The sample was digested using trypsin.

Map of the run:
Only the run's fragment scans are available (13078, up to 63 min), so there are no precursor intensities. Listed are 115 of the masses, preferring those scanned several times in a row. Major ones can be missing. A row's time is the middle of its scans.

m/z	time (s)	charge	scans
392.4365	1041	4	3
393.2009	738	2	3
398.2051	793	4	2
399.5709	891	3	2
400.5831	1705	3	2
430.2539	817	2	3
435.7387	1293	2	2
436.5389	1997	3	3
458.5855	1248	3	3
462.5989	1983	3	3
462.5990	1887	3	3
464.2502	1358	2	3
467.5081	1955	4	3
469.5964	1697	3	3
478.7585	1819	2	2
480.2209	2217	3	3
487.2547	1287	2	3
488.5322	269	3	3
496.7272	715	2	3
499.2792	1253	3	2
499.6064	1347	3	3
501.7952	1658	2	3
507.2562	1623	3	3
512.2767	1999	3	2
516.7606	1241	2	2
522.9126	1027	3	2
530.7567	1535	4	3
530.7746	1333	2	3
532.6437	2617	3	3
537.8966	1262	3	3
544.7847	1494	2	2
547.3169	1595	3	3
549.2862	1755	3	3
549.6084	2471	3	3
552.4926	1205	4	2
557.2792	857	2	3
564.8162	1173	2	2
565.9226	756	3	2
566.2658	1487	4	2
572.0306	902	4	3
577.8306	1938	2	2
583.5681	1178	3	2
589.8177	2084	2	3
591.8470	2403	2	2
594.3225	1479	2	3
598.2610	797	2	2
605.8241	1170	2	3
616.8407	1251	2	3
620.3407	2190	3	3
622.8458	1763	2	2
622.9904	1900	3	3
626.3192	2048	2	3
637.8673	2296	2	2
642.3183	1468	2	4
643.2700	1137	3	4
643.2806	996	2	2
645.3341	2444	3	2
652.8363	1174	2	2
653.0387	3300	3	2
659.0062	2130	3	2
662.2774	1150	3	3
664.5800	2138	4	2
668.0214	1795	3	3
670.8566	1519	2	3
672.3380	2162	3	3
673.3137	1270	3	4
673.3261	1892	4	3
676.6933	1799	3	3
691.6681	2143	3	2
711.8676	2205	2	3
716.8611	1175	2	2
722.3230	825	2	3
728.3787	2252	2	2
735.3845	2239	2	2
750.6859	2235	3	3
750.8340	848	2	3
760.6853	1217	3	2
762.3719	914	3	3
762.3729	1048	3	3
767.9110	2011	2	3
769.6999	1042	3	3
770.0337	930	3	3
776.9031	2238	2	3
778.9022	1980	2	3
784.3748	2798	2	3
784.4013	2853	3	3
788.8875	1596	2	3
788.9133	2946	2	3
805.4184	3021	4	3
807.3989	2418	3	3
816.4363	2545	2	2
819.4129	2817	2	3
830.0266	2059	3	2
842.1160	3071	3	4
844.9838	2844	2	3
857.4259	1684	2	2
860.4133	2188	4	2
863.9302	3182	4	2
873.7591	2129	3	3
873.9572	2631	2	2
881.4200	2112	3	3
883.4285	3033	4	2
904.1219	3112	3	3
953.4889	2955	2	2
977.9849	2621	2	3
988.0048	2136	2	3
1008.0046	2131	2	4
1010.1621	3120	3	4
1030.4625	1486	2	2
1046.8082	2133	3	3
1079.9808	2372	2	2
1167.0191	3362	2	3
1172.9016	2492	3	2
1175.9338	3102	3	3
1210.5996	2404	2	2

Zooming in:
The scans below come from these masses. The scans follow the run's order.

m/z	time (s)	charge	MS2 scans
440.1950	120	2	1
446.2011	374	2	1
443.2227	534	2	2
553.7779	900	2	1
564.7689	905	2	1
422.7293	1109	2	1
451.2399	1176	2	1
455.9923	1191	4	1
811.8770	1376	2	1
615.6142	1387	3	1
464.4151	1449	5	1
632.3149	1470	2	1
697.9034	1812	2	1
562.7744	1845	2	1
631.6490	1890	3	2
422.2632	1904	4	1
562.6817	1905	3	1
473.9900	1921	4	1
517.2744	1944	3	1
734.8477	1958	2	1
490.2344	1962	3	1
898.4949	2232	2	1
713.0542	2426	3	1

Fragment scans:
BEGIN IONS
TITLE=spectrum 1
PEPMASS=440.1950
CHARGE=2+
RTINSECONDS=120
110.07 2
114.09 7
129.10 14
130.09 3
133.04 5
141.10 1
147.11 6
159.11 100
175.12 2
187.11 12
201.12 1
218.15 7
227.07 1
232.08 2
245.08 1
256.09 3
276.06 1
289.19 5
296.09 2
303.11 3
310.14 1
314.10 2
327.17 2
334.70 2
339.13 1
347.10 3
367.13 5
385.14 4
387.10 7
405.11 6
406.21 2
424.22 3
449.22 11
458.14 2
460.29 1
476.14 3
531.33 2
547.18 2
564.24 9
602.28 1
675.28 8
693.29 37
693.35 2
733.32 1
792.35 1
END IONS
Matched peaks: 129.10 (y1-H2O), 130.09 (y1-NH3), 133.04 (imm. C(cam)), 147.11 (y1), 159.11 (a2), 187.11 (b2), 201.12 (y2-NH3), 218.15 (y2), 227.07 (int. ED-H2O), 232.08 (int. C(+57.02)A), 245.08 (int. ED), 276.06 (int. DC(+57.02)), 289.19 (y3), 303.11 (int. C(+57.02)AA), 347.10 (int. DC(+57.02)A), 387.10 (int. EDC(+57.02)-H2O), 405.11 (int. EDC(+57.02)), 449.22 (y4), 476.14 (int. EDC(+57.02)A), 564.24 (y5), 675.28 (y6-H2O), 693.29 (y6), 792.35 (y7)
Ranked matches:
- SVEDC(+57.02)AAK | 90%

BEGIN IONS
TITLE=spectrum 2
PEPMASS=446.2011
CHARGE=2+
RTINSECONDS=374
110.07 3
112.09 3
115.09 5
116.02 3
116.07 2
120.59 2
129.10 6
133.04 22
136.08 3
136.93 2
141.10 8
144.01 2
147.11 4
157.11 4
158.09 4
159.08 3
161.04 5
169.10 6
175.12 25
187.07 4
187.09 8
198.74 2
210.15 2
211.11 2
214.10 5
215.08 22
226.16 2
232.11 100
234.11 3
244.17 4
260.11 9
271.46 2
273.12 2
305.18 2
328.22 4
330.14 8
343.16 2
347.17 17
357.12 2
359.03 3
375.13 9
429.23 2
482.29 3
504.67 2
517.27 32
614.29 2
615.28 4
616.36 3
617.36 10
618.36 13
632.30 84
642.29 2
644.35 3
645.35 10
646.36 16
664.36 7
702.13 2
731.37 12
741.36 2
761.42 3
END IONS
Matched peaks: 112.09 (imm. R-NH3), 133.04 (a1), 157.11 (y1-H2O), 158.09 (y1-NH3), 159.08 (int. DA-CO), 175.12 (y1), 187.07 (int. DA), 232.11 (a2), 260.11 (b2), 273.12 (y2-NH3), 330.14 (y3-NH3), 343.16 (int. DAVG), 347.17 (y3), 357.12 (b3-H2O), 375.13 (b3), 517.27 (y5), 614.29 (y6-H2O), 615.28 (y6-NH3), 632.30 (y6), 731.37 (y7)
Ranked matches:
- C(+57.02)VDAVGDR | 99%

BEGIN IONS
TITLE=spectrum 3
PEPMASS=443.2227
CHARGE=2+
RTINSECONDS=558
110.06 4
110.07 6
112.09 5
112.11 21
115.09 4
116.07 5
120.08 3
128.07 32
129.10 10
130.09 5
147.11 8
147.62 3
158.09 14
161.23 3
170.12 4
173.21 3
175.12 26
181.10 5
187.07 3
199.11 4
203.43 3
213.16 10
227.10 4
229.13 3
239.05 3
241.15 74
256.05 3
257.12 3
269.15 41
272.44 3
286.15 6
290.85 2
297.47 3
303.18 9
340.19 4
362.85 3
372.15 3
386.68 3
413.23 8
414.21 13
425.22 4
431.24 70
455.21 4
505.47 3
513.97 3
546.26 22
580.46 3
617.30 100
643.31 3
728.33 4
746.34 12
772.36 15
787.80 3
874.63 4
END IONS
Matched peaks: 112.09 (imm. R-NH3), 112.11 (a1), 158.09 (y1-NH3), 175.12 (y1), 187.07 (int. AD), 229.13 (y2-NH3), 241.15 (a2), 257.12 (int. QGA), 269.15 (b2), 286.15 (y3-NH3), 303.18 (y3), 340.19 (b3), 372.15 (int. ADQG), 413.23 (y4-H2O), 414.21 (y4-NH3), 431.24 (y4), 455.21 (b4), 546.26 (y5), 617.30 (y6), 728.33 (y7-H2O), 746.34 (y7)
Ranked matches:
- (+26.02)-IEADQGAR | 90%

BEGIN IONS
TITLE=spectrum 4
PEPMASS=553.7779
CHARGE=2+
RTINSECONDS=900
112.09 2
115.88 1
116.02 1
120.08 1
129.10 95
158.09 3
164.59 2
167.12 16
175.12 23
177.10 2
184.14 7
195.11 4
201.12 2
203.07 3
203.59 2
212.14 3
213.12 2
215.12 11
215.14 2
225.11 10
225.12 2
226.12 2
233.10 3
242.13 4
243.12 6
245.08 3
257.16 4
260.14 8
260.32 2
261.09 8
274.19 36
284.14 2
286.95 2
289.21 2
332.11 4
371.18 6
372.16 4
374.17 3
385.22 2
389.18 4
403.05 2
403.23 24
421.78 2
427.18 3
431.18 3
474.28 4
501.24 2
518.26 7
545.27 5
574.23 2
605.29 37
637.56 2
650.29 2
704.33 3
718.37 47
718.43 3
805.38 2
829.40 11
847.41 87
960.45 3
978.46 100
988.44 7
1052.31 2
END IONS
Matched peaks: 112.09 (imm. R-NH3), 158.09 (y1-NH3), 175.12 (y1), 201.12 (int. LS), 203.07 (int. SD), 233.10 (int. ME-CO), 242.13 (b2-H2O), 243.12 (b2-NH3), 245.08 (int. DE), 257.16 (y2-NH3), 260.14 (b2), 261.09 (int. ME), 274.19 (y2), 332.11 (int. SDE), 371.18 (b3-H2O), 372.16 (b3-NH3), 374.17 (int. MEL), 385.22 (y3-H2O), 389.18 (b3), 403.23 (y3), 431.18 (int. SDEV), 518.26 (y4), 545.27 (p-NH3^2+), 605.29 (y5), 704.33 (b6), 718.37 (y6), 829.40 (y7-H2O), 847.41 (y7), 960.45 (y8-H2O), 978.46 (y8)
Ranked matches:
- KMELSDEVR | 99%

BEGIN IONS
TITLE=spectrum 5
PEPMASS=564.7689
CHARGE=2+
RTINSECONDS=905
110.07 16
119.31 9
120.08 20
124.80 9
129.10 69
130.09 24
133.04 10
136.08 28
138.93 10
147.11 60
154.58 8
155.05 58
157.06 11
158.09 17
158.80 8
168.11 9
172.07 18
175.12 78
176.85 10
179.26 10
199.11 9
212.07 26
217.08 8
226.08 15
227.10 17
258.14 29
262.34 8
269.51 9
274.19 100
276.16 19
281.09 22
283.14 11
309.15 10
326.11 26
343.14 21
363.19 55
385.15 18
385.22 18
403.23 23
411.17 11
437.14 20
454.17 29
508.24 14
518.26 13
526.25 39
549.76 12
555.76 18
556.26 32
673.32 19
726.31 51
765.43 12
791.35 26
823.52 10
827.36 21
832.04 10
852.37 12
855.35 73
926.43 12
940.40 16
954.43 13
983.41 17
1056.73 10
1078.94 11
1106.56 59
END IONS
Relative to scan 4, this peptide measures about 21.98 Da heavier. The peaks in common include scan 4's y1, y2, y3 and y4. Moved by the same mass: scan 4's b3 to 411.17, b6 to 726.31.
Matched peaks: 158.09 (y1-NH3), 175.12 (y1), 274.19 (y2), 385.22 (y3-H2O), 403.23 (y3), 411.17 (b3), 518.26 (y4), 555.76 (p-H2O^2+), 556.26 (p-NH3^2+), 726.31 (b6), 827.36 (a7), 852.37 (y7-NH3), 855.35 (b7), 983.41 (y8-NH3)
Ranked matches:
- KMELSDEVR + a sodium ion in place of a proton (+21.982 Da) (site open) | 90%

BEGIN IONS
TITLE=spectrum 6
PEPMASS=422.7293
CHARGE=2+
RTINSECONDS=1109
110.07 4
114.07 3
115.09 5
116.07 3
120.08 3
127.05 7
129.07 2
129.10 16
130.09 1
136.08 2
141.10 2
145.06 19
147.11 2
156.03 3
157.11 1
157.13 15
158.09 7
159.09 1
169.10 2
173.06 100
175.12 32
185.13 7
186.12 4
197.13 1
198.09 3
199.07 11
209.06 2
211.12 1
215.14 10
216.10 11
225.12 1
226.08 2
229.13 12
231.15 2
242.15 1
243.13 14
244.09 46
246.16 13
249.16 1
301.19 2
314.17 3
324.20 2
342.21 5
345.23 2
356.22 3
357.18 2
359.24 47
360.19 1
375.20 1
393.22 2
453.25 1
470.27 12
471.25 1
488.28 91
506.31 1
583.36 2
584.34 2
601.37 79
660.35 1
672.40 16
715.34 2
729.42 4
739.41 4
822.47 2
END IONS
Matched peaks: 129.07 (int. GA), 145.06 (a2), 157.11 (y1-H2O), 157.13 (int. AL-CO), 158.09 (y1-NH3), 173.06 (b2), 175.12 (y1), 185.13 (int. AL), 215.14 (int. LE-CO), 216.10 (a3), 225.12 (int. LE-H2O), 226.08 (b3-H2O), 229.13 (y2-NH3), 242.15 (int. GAL), 243.13 (int. LE), 244.09 (b3), 246.16 (y2), 301.19 (y5^2+), 314.17 (int. ALE), 342.21 (y3-NH3), 356.22 (int. LEL), 357.18 (b4), 359.24 (y3), 470.27 (y4-H2O), 471.25 (y4-NH3), 488.28 (y4), 583.36 (y5-H2O), 584.34 (y5-NH3), 601.37 (y5), 672.40 (y6), 729.42 (y7)
Ranked matches:
- DGALELAR | 99%

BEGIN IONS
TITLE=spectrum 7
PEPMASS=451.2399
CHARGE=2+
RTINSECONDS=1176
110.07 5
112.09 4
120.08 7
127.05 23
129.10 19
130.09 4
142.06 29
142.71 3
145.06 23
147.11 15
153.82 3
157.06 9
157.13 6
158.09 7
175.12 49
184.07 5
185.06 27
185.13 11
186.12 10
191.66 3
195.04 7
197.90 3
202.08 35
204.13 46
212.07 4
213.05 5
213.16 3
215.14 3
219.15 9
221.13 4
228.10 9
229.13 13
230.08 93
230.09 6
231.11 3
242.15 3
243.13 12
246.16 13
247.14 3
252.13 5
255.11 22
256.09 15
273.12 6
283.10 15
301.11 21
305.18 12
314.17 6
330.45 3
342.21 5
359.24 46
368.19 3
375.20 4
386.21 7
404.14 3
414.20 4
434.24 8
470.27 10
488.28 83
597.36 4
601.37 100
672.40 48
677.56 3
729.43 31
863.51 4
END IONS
Relative to scan 6, this peptide measures about 57.02 Da heavier. Shared peaks include scan 6's y1, y2, y3, y4, y5, y6 and y7. Shifted by that mass: that scan's b2 to 230.08, b3 to 301.11, b4 to 414.20.
Matched peaks: 112.09 (imm. R-NH3), 145.06 (a1), 157.13 (int. AL-CO), 158.09 (y1-NH3), 175.12 (y1), 185.13 (int. AL), 202.08 (a2), 212.07 (b2-H2O), 215.14 (int. LE-CO), 229.13 (y2-NH3), 230.08 (b2), 242.15 (int. GAL), 243.13 (int. LE), 246.16 (y2), 273.12 (a3), 283.10 (b3-H2O), 301.11 (b3), 314.17 (int. ALE), 342.21 (y3-NH3), 359.24 (y3), 414.20 (b4), 470.27 (y4-H2O), 488.28 (y4), 601.37 (y5), 672.40 (y6), 729.43 (y7)
Ranked matches:
- D(+57.02)GALELAR | 50%
- (+57.02)-DGALELAR | 35%
Too few site-determining ions to place the modification firmly.

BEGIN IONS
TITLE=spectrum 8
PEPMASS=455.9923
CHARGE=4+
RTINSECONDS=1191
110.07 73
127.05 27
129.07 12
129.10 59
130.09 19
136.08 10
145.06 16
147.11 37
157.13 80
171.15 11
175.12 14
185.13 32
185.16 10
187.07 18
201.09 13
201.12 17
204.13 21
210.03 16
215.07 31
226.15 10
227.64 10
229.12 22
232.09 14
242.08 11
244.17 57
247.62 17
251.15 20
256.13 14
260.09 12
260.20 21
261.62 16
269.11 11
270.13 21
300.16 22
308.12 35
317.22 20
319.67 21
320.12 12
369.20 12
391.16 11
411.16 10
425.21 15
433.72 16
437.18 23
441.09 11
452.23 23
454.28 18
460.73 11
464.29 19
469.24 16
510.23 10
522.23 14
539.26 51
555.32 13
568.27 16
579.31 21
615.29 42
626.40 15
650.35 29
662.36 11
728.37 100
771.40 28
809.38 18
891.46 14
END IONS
Matched peaks: 110.07 (imm. H), 129.10 (y1-H2O), 130.09 (y1-NH3), 147.11 (y1), 204.13 (y2), 227.64 (y4^2+), 261.62 (b5-NH3^2+), 270.13 (b5^2+), 300.16 (int. VEA), 317.22 (y3), 319.67 (b6^2+), 369.20 (b7^2+), 411.16 (int. DGTH), 425.21 (b8-NH3^2+), 433.72 (b8^2+), 454.28 (y4), 460.73 (b9-NH3^2+), 469.24 (b9^2+), 522.23 (b5-NH3), 539.26 (b5), 555.32 (y5), 771.40 (y7)
Ranked matches:
- KDGTHVVEALDTTHIGK | 99%

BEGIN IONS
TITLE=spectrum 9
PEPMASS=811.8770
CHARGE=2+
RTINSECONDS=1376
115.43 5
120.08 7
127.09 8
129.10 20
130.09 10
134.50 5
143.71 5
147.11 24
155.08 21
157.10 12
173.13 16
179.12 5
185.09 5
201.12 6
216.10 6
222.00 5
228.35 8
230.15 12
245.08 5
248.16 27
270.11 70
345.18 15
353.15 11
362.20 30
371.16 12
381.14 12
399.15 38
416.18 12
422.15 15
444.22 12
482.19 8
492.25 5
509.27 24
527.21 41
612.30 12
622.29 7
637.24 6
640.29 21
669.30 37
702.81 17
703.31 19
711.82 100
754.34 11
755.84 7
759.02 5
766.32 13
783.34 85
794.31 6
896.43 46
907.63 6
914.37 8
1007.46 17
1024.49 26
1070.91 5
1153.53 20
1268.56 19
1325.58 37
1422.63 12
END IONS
Matched peaks: 120.08 (imm. F), 127.09 (int. PG-CO), 129.10 (y1-H2O), 130.09 (y1-NH3), 147.11 (y1), 155.08 (int. PG), 157.10 (int. SP-CO), 173.13 (a2), 185.09 (int. SP), 201.12 (b2), 216.10 (int. NT), 230.15 (y2-H2O), 245.08 (int. DE), 248.16 (y2), 270.11 (int. PGD), 345.18 (y3-NH3), 362.20 (y3), 399.15 (int. PGDE), 422.15 (int. NC(+57.02)F), 492.25 (y4-NH3), 509.27 (y4), 527.21 (int. PGDEQ), 640.29 (int. PGDEQI), 669.30 (y5), 702.81 (y12-H2O^2+), 703.31 (y12-NH3^2+), 711.82 (y12^2+), 766.32 (y6-NH3), 783.34 (y6), 896.43 (y7), 1007.46 (y8-NH3), 1024.49 (y8), 1153.53 (y9), 1268.56 (y10), 1325.58 (y11), 1422.63 (y12)
Ranked matches:
- LSPGDEQINC(+57.02)FNTK | 99%

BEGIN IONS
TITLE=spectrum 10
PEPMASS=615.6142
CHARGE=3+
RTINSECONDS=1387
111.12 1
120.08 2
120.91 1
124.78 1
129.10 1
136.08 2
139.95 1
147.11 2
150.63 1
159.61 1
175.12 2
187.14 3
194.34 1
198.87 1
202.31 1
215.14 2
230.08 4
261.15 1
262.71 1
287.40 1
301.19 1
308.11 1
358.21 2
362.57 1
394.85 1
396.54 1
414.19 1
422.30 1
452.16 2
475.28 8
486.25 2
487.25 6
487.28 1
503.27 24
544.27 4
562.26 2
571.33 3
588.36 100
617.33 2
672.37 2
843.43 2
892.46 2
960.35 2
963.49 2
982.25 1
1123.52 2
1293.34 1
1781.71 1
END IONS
Matched peaks: 120.08 (imm. F), 129.10 (y1-H2O), 136.08 (imm. Y), 147.11 (y1), 187.14 (a2), 215.14 (b2), 487.25 (y5), 562.26 (y10^2+), 672.37 (y6), 892.46 (y8), 963.49 (y9), 1123.52 (y10)
Ranked matches:
- ITDNMFC(+57.02)AGYK(+57.02)PGEGK | 20%
- ITDNMFC(+57.02)AGYKPGE(+57.02)GK | 15%
Too few site-determining ions to place the modification firmly.

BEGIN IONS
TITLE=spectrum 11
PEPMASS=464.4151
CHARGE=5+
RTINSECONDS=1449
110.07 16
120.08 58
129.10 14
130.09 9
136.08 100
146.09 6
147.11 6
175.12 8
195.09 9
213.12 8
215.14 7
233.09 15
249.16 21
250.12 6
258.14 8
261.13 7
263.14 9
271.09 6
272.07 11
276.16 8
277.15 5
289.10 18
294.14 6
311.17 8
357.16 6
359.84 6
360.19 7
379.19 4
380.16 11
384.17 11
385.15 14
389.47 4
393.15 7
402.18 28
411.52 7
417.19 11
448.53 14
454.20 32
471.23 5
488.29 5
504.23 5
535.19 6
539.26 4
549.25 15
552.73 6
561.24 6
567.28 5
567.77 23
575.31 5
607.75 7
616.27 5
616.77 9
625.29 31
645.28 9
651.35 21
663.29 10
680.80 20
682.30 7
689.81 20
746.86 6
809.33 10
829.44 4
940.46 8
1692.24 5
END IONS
Matched peaks: 110.07 (imm. H), 120.08 (imm. F), 129.10 (y1-H2O), 130.09 (y1-NH3), 136.08 (imm. Y), 147.11 (y1), 195.09 (int. GH), 249.16 (int. YL-CO), 258.14 (y2-H2O), 271.09 (b2-H2O), 272.07 (b2-NH3), 276.16 (y2), 277.15 (int. YL), 289.10 (b2), 359.84 (y8^3+), 384.17 (b3-H2O), 385.15 (b3-NH3), 402.18 (b3), 417.19 (y10^3+), 539.26 (y8^2+), 549.25 (b4), 567.77 (y9^2+), 616.77 (y10-NH3^2+), 625.29 (y10^2+), 645.28 (b5-H2O), 663.29 (b5), 680.80 (y11-H2O^2+), 689.81 (y11^2+), 809.33 (b6-NH3), 940.46 (y7)
Ranked matches:
- QC(+57.02)IFNYLEN(+0.98)GHNQHREEK picked at isotope +1 | 90%

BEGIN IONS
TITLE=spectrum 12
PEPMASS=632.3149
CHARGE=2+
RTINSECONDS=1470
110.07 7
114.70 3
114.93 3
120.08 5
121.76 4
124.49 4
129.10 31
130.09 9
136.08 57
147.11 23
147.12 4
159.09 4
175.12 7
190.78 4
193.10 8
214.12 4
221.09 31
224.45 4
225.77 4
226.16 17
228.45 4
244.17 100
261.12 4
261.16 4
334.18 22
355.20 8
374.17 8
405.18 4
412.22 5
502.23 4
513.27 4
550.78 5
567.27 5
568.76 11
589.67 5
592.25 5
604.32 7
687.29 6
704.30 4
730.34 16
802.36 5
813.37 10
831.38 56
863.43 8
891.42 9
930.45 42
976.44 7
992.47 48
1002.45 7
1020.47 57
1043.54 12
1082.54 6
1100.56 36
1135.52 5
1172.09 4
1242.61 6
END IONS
Matched peaks: 129.10 (y1-H2O), 130.09 (y1-NH3), 136.08 (imm. Y), 147.11 (y1), 193.10 (a2), 221.09 (b2), 226.16 (y2-H2O), 244.17 (y2), 334.18 (b3), 513.27 (y9-H2O^2+), 550.78 (y10^2+), 567.27 (y5), 730.34 (y6), 813.37 (y7-H2O), 831.38 (y7), 930.45 (y8), 992.47 (a9), 1002.45 (b9-H2O), 1020.47 (b9), 1043.54 (y9), 1082.54 (y10-H2O), 1100.56 (y10)
Ranked matches:
- YGLVTYATEPK and a sodium ion in place of a proton (+21.982 Da), position not fixed by the fragments | 90%

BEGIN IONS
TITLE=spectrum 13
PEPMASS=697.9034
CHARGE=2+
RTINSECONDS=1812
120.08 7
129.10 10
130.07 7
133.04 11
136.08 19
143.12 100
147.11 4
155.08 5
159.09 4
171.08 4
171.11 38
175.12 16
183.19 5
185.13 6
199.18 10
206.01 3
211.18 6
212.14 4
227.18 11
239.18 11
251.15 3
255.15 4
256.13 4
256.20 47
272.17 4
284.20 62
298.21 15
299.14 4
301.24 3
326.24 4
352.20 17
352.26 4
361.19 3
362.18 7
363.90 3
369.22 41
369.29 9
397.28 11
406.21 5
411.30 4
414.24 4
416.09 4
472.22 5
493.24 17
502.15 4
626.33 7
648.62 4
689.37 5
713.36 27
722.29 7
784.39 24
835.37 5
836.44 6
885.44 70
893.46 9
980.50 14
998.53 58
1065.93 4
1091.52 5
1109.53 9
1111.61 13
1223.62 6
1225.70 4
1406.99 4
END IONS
Matched peaks: 143.12 (a2), 171.11 (b2), 175.12 (y1), 185.13 (int. AL), 199.18 (int. LL-CO), 227.18 (int. LL), 255.15 (y2-NH3), 256.20 (a3), 272.17 (y2), 284.20 (b3), 298.21 (int. ALL), 352.20 (y3-NH3), 369.22 (y3), 369.29 (a4), 397.28 (b4), 411.30 (int. ALLL), 626.33 (y5), 713.36 (y6), 784.39 (y7), 885.44 (y8), 998.53 (y9), 1111.61 (y10)
Ranked matches:
- VALLLTASQEPPR | 99%

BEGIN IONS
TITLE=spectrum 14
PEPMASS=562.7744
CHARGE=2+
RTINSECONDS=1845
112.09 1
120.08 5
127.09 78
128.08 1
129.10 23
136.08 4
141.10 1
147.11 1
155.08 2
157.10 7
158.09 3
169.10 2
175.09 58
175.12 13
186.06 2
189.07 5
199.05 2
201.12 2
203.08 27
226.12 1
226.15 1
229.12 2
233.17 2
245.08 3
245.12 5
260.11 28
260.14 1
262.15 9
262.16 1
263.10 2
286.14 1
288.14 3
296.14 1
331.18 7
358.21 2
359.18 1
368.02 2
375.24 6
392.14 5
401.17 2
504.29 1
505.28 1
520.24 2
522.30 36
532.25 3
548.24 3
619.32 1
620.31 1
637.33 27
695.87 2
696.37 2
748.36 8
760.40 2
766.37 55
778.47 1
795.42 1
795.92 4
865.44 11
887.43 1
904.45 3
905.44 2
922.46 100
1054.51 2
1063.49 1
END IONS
Matched peaks: 112.09 (imm. R-NH3), 120.08 (imm. F), 129.10 (int. GV-CO), 157.10 (int. GV), 158.09 (y1-NH3), 175.09 (a2), 175.12 (y1), 189.07 (int. MG), 201.12 (int. IS), 203.08 (b2), 229.12 (int. VE), 245.08 (int. ED), 245.12 (y2-NH3), 260.11 (b3), 262.15 (y2), 263.10 (int. DF), 286.14 (int. GVE), 288.14 (int. MGV), 331.18 (a4), 358.21 (y3-NH3), 359.18 (b4), 375.24 (y3), 392.14 (int. EDF), 401.17 (int. GVED), 504.29 (y4-H2O), 505.28 (y4-NH3), 522.30 (y4), 619.32 (y5-H2O), 620.31 (y5-NH3), 637.33 (y5), 748.36 (y6-H2O), 766.37 (y6), 865.44 (y7), 904.45 (y8-H2O), 905.44 (y8-NH3), 922.46 (y8)
Ranked matches:
- AMGVEDFISR | 99%

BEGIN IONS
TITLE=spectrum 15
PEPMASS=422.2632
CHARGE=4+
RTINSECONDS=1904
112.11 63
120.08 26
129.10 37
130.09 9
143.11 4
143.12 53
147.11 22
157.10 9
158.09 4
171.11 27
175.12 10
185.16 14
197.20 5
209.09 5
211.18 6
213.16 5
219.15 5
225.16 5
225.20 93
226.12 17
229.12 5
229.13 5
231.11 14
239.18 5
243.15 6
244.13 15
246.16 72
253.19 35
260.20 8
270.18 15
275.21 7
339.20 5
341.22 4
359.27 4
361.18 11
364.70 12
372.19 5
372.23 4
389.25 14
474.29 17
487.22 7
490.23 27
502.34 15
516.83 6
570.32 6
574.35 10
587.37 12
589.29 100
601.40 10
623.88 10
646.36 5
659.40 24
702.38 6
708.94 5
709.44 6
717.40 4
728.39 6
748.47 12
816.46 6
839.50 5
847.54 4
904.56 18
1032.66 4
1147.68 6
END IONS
Matched peaks: 120.08 (imm. F), 129.10 (a2), 130.09 (y1-NH3), 147.11 (y1), 157.10 (b2), 270.18 (b3), 275.21 (y2), 341.22 (int. GLVA), 372.23 (y3-NH3), 389.25 (y3), 502.34 (y4), 516.83 (y9^2+), 574.35 (y10^2+), 601.40 (y5), 623.88 (y11^2+), 659.40 (y12^2+), 708.94 (y13^2+), 709.44 (y13^2+ M+1), 748.47 (y6), 839.50 (b9), 847.54 (y7), 904.56 (y8), 1032.66 (y9), 1147.68 (y10)
Ranked matches:
- VGLVAVDKGVFVLNKK | 99%

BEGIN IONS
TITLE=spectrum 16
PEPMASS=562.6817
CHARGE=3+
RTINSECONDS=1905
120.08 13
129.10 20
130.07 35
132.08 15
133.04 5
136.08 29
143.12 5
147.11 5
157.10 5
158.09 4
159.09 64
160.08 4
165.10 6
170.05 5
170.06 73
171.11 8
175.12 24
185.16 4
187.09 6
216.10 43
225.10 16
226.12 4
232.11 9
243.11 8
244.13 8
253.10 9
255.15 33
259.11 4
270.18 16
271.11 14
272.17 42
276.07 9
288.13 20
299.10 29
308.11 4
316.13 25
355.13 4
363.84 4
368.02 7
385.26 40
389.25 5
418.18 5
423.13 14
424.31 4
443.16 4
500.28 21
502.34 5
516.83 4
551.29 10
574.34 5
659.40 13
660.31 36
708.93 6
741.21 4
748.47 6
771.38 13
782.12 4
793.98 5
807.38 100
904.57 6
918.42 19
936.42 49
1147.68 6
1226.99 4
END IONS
The same neutral mass as scan 15, at another charge and at about the same time. Recurring here: scan 15's y4, y6, y8, y9^2+, y10, y10^2+, y12^2+ and y13^2+.
Matched peaks: 120.08 (imm. F), 129.10 (a2), 147.11 (y1), 157.10 (b2), 270.18 (b3), 389.25 (y3), 502.34 (y4), 516.83 (y9^2+), 574.34 (y10^2+), 659.40 (y12^2+), 708.93 (y13^2+), 748.47 (y6), 793.98 (y15^2+), 904.57 (y8), 1147.68 (y10)
Ranked matches:
- VGLVAVDKGVFVLNKK | 90%
Likely also present: WEFC(+57.02)DIPR (2+, m/z 561.76): 175.12 (y1), 272.17 (y2), 316.13 (b2), 385.26 (y3), 500.28 (y4), 660.31 (y5), 807.38 (y6), 936.42 (y7)

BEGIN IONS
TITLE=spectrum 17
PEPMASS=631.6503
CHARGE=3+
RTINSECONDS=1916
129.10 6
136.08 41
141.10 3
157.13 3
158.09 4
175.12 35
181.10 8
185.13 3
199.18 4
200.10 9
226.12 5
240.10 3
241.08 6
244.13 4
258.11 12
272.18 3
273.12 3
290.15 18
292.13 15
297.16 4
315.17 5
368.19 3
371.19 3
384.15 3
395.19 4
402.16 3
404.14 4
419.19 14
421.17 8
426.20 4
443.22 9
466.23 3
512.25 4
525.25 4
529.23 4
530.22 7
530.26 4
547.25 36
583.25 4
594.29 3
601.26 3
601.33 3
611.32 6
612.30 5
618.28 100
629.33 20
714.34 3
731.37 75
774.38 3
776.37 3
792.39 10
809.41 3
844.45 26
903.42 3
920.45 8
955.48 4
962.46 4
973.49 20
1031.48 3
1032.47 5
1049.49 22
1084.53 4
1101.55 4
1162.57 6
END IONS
Matched peaks: 136.08 (imm. Y), 157.13 (int. LA-CO), 158.09 (y1-NH3), 175.12 (y1), 185.13 (int. LA), 200.10 (int. AQ), 226.12 (b2-H2O), 240.10 (int. QE-H2O), 244.13 (b2), 258.11 (int. QE), 273.12 (y2-NH3), 290.15 (y2), 292.13 (int. YQ), 297.16 (b3-H2O), 315.17 (b3), 371.19 (int. QEL), 402.16 (y3-NH3), 419.19 (y3), 421.17 (int. YQE), 426.20 (b4-NH3), 443.22 (b4), 512.25 (b5-H2O), 525.25 (b9^2+), 529.23 (y4-H2O), 530.22 (y4-NH3), 530.26 (b5), 547.25 (y4), 601.26 (y5-NH3), 601.33 (a6), 611.32 (b6-H2O), 612.30 (b6-NH3), 618.28 (y5), 629.33 (b6), 714.34 (y6-NH3), 731.37 (y6), 774.38 (b7-H2O), 792.39 (b7), 844.45 (y7), 903.42 (b8-NH3), 920.45 (b8), 955.48 (y8-H2O), 973.49 (y8), 1031.48 (b9-H2O), 1032.47 (b9-NH3), 1049.49 (b9), 1084.53 (y9-NH3), 1101.55 (y9), 1162.57 (b10)
Ranked matches:
- DKAQSVYQELLAQEDR | 95%

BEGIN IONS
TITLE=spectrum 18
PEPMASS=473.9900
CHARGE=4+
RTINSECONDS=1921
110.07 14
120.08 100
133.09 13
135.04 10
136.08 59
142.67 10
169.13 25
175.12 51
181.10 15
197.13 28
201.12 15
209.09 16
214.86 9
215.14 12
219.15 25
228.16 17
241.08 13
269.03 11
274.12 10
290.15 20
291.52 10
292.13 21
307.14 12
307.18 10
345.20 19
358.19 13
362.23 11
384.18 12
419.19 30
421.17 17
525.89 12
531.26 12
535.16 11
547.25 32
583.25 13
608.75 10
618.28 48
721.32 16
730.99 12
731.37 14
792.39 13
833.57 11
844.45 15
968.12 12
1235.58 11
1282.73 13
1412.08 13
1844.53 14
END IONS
Same neutral mass as scan 17, at another charge and at about the same time. Shared peaks include scan 17's b7, y1, y2, y3, y4, y5, y6 and y7.
Matched peaks: 136.08 (imm. Y), 175.12 (y1), 290.15 (y2), 419.19 (y3), 421.17 (int. YQE), 547.25 (y4), 618.28 (y5), 731.37 (y6), 792.39 (b7), 844.45 (y7)
Ranked matches:
- DKAQSVYQELLAQEDR | 99%

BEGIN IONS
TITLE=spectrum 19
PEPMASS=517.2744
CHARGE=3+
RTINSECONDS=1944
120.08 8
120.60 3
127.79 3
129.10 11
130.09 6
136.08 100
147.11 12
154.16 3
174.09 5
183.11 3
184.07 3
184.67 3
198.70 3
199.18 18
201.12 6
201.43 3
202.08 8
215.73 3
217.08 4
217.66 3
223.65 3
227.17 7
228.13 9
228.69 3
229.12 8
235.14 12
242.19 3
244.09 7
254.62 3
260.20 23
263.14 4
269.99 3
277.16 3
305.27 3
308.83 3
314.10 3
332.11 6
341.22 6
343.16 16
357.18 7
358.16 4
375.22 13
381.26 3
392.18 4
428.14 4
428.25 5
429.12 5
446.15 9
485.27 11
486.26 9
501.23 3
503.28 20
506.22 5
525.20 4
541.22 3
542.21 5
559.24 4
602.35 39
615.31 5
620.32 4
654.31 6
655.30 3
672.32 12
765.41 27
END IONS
Matched peaks: 129.10 (y1-H2O), 130.09 (y1-NH3), 136.08 (imm. Y), 147.11 (y1), 174.09 (int. NS-CO), 184.07 (int. NS-H2O), 199.18 (a2), 201.12 (int. DL-CO), 202.08 (int. NS), 217.08 (int. SE), 227.17 (b2), 228.13 (int. LN), 229.12 (int. DL), 235.14 (int. YV-CO), 242.19 (y2-H2O), 244.09 (int. QD), 260.20 (y2), 263.14 (int. YV), 277.16 (int. LY), 314.10 (int. SED-H2O), 332.11 (int. SED), 341.22 (b3), 343.16 (int. VQD), 357.18 (int. QDL), 358.16 (int. EDL), 375.22 (y3), 392.18 (int. DLY), 428.25 (b4), 446.15 (int. NSED), 485.27 (y4-H2O), 486.26 (y4-NH3), 503.28 (y4), 506.22 (int. YVQD), 602.35 (y5), 654.31 (b6-H2O), 655.30 (b6-NH3), 672.32 (b6), 765.41 (y6)
Ranked matches:
- ILNSEDLYVQDLK | 99%

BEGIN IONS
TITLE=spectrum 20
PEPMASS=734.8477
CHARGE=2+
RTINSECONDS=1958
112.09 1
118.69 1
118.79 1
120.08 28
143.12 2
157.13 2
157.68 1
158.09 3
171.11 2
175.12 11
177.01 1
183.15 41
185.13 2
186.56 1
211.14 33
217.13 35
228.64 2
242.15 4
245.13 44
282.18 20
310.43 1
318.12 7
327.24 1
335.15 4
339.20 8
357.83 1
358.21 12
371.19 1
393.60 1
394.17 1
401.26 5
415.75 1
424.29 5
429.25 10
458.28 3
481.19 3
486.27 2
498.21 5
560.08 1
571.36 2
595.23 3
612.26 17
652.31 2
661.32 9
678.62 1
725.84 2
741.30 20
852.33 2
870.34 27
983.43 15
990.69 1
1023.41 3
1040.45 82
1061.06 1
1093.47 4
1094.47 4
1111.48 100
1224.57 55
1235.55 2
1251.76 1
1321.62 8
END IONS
Matched peaks: 112.09 (imm. R-NH3), 120.08 (imm. F), 143.12 (int. GL-CO), 157.13 (int. LA-CO), 158.09 (y1-NH3), 171.11 (int. GL), 175.12 (y1), 183.15 (int. PL-CO), 185.13 (int. LA), 211.14 (int. PL), 217.13 (a2), 242.15 (int. LAG), 245.13 (b2), 282.18 (int. PLA), 318.12 (y2-NH3), 335.15 (y2), 339.20 (int. PLAG), 358.21 (b3), 371.19 (int. AGLE), 401.26 (a4), 429.25 (b4), 458.28 (a5), 481.19 (y3-NH3), 486.27 (b5), 498.21 (y3), 595.23 (y4-NH3), 612.26 (y4), 652.31 (y11-H2O^2+), 661.32 (y11^2+), 725.84 (p-H2O^2+), 741.30 (y5), 852.33 (y6-H2O), 870.34 (y6), 983.43 (y7), 1023.41 (y8-NH3), 1040.45 (y8), 1093.47 (y9-H2O), 1094.47 (y9-H2O M+1), 1111.48 (y9), 1224.57 (y10), 1321.62 (y11)
Ranked matches:
- FPLAGLEENYC(+57.02)R | 99%

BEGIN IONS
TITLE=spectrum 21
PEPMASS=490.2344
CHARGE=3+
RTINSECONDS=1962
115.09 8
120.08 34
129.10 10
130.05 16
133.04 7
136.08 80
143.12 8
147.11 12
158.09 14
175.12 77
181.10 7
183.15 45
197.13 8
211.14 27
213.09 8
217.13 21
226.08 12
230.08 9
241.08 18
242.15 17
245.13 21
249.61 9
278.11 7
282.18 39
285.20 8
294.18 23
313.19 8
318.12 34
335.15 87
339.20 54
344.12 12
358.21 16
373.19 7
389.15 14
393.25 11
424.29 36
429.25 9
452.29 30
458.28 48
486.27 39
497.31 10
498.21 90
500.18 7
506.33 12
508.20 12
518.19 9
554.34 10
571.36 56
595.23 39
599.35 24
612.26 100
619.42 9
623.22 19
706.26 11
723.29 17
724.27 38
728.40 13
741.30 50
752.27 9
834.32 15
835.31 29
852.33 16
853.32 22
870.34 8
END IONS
Same neutral mass as scan 20, at another charge and at about the same time. The peaks in common include that scan's b4, b5, y1, y2, y3, y4, y5 and y6.
Matched peaks: 120.08 (imm. F), 133.04 (imm. C(cam)), 136.08 (imm. Y), 158.09 (y1-NH3), 175.12 (y1), 183.15 (int. PL-CO), 211.14 (int. PL), 217.13 (a2), 242.15 (int. LAG), 245.13 (b2), 249.61 (y3^2+), 278.11 (int. NY), 282.18 (int. PLA), 318.12 (y2-NH3), 335.15 (y2), 339.20 (int. PLAG), 358.21 (b3), 429.25 (b4), 452.29 (int. PLAGL), 458.28 (a5), 486.27 (b5), 498.21 (y3), 571.36 (a6), 595.23 (y4-NH3), 599.35 (b6), 612.26 (y4), 723.29 (y5-H2O), 724.27 (y5-NH3), 728.40 (b7), 741.30 (y5), 852.33 (y6-H2O), 853.32 (y6-NH3), 870.34 (y6)
Ranked matches:
- FPLAGLEENYC(+57.02)R | 98%

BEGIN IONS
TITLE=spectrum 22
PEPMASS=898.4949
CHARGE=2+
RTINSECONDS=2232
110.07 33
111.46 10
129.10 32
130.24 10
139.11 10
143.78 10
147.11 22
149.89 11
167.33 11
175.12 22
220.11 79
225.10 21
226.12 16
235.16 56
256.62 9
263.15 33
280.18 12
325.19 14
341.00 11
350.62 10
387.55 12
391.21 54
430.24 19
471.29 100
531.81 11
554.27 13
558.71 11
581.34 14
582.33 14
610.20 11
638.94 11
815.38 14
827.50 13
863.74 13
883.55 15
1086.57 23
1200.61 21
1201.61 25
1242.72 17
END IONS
Matched peaks: 110.07 (imm. H), 129.10 (y1-H2O), 147.11 (y1), 226.12 (int. QP), 235.16 (a2), 263.15 (b2), 325.19 (int. PGAV), 391.21 (b3), 471.29 (y5), 554.27 (b4), 582.33 (y6-NH3), 815.38 (b6), 1242.72 (y12)
Ranked matches:
- (+26.02)-VHQYFNVGLIQPGAVK | 40%

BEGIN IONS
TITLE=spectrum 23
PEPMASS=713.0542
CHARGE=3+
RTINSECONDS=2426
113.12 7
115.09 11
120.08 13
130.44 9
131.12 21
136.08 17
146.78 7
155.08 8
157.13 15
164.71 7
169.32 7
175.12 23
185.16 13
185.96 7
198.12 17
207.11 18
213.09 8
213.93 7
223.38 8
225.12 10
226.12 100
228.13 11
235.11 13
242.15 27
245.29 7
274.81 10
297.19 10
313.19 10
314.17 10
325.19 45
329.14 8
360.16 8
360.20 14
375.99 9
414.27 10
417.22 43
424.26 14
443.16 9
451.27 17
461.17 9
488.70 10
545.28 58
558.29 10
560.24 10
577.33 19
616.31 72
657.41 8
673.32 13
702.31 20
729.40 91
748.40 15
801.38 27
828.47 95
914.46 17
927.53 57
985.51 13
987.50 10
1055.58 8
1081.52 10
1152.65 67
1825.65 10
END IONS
Matched peaks: 175.12 (y1), 198.12 (int. PQ-CO), 225.12 (b2-NH3), 226.12 (int. PQ), 228.13 (int. QV), 242.15 (b2), 313.19 (b3), 325.19 (int. PQV), 329.14 (int. QAE), 360.16 (int. MEV), 360.20 (y4), 417.22 (y5), 424.26 (int. PQVV), 461.17 (int. AEME), 545.28 (y6), 616.31 (y7), 702.31 (b6), 729.40 (y8), 801.38 (b7), 828.47 (y9), 914.46 (b8), 927.53 (y10), 985.51 (b9), 1152.65 (y12)
Ranked matches:
- LQAEMEVLAPQVVLAQGGGAR | 99%

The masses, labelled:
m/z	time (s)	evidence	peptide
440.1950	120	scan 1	SVEDC(+57.02)AAK
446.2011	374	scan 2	C(+57.02)VDAVGDR
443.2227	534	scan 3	(+26.02)-IEADQGAR
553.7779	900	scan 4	KMELSDEVR
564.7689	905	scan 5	KMELSDEVR + a sodium ion in place of a proton (+21.982 Da) (site open)
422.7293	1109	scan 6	DGALELAR
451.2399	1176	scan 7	D(+57.02)GALELAR (site uncertain)
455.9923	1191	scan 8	KDGTHVVEALDTTHIGK
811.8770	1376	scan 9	LSPGDEQINC(+57.02)FNTK
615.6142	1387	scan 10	ITDNMFC(+57.02)AGYK(+57.02)PGEGK (only a guess)
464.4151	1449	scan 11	QC(+57.02)IFNYLEN(+0.98)GHNQHREEK picked at isotope +1
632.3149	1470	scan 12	YGLVTYATEPK, carrying a sodium ion in place of a proton (+21.982 Da) at an undetermined site
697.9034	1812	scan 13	VALLLTASQEPPR
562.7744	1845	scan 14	AMGVEDFISR
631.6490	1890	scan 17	DKAQSVYQELLAQEDR
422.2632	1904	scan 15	VGLVAVDKGVFVLNKK
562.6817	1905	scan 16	VGLVAVDKGVFVLNKK
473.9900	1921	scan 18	DKAQSVYQELLAQEDR
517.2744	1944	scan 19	ILNSEDLYVQDLK
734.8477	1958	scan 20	FPLAGLEENYC(+57.02)R
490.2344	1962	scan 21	FPLAGLEENYC(+57.02)R
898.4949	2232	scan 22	(+26.02)-VHQYFNVGLIQPGAVK (only a guess)
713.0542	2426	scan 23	LQAEMEVLAPQVVLAQGGGAR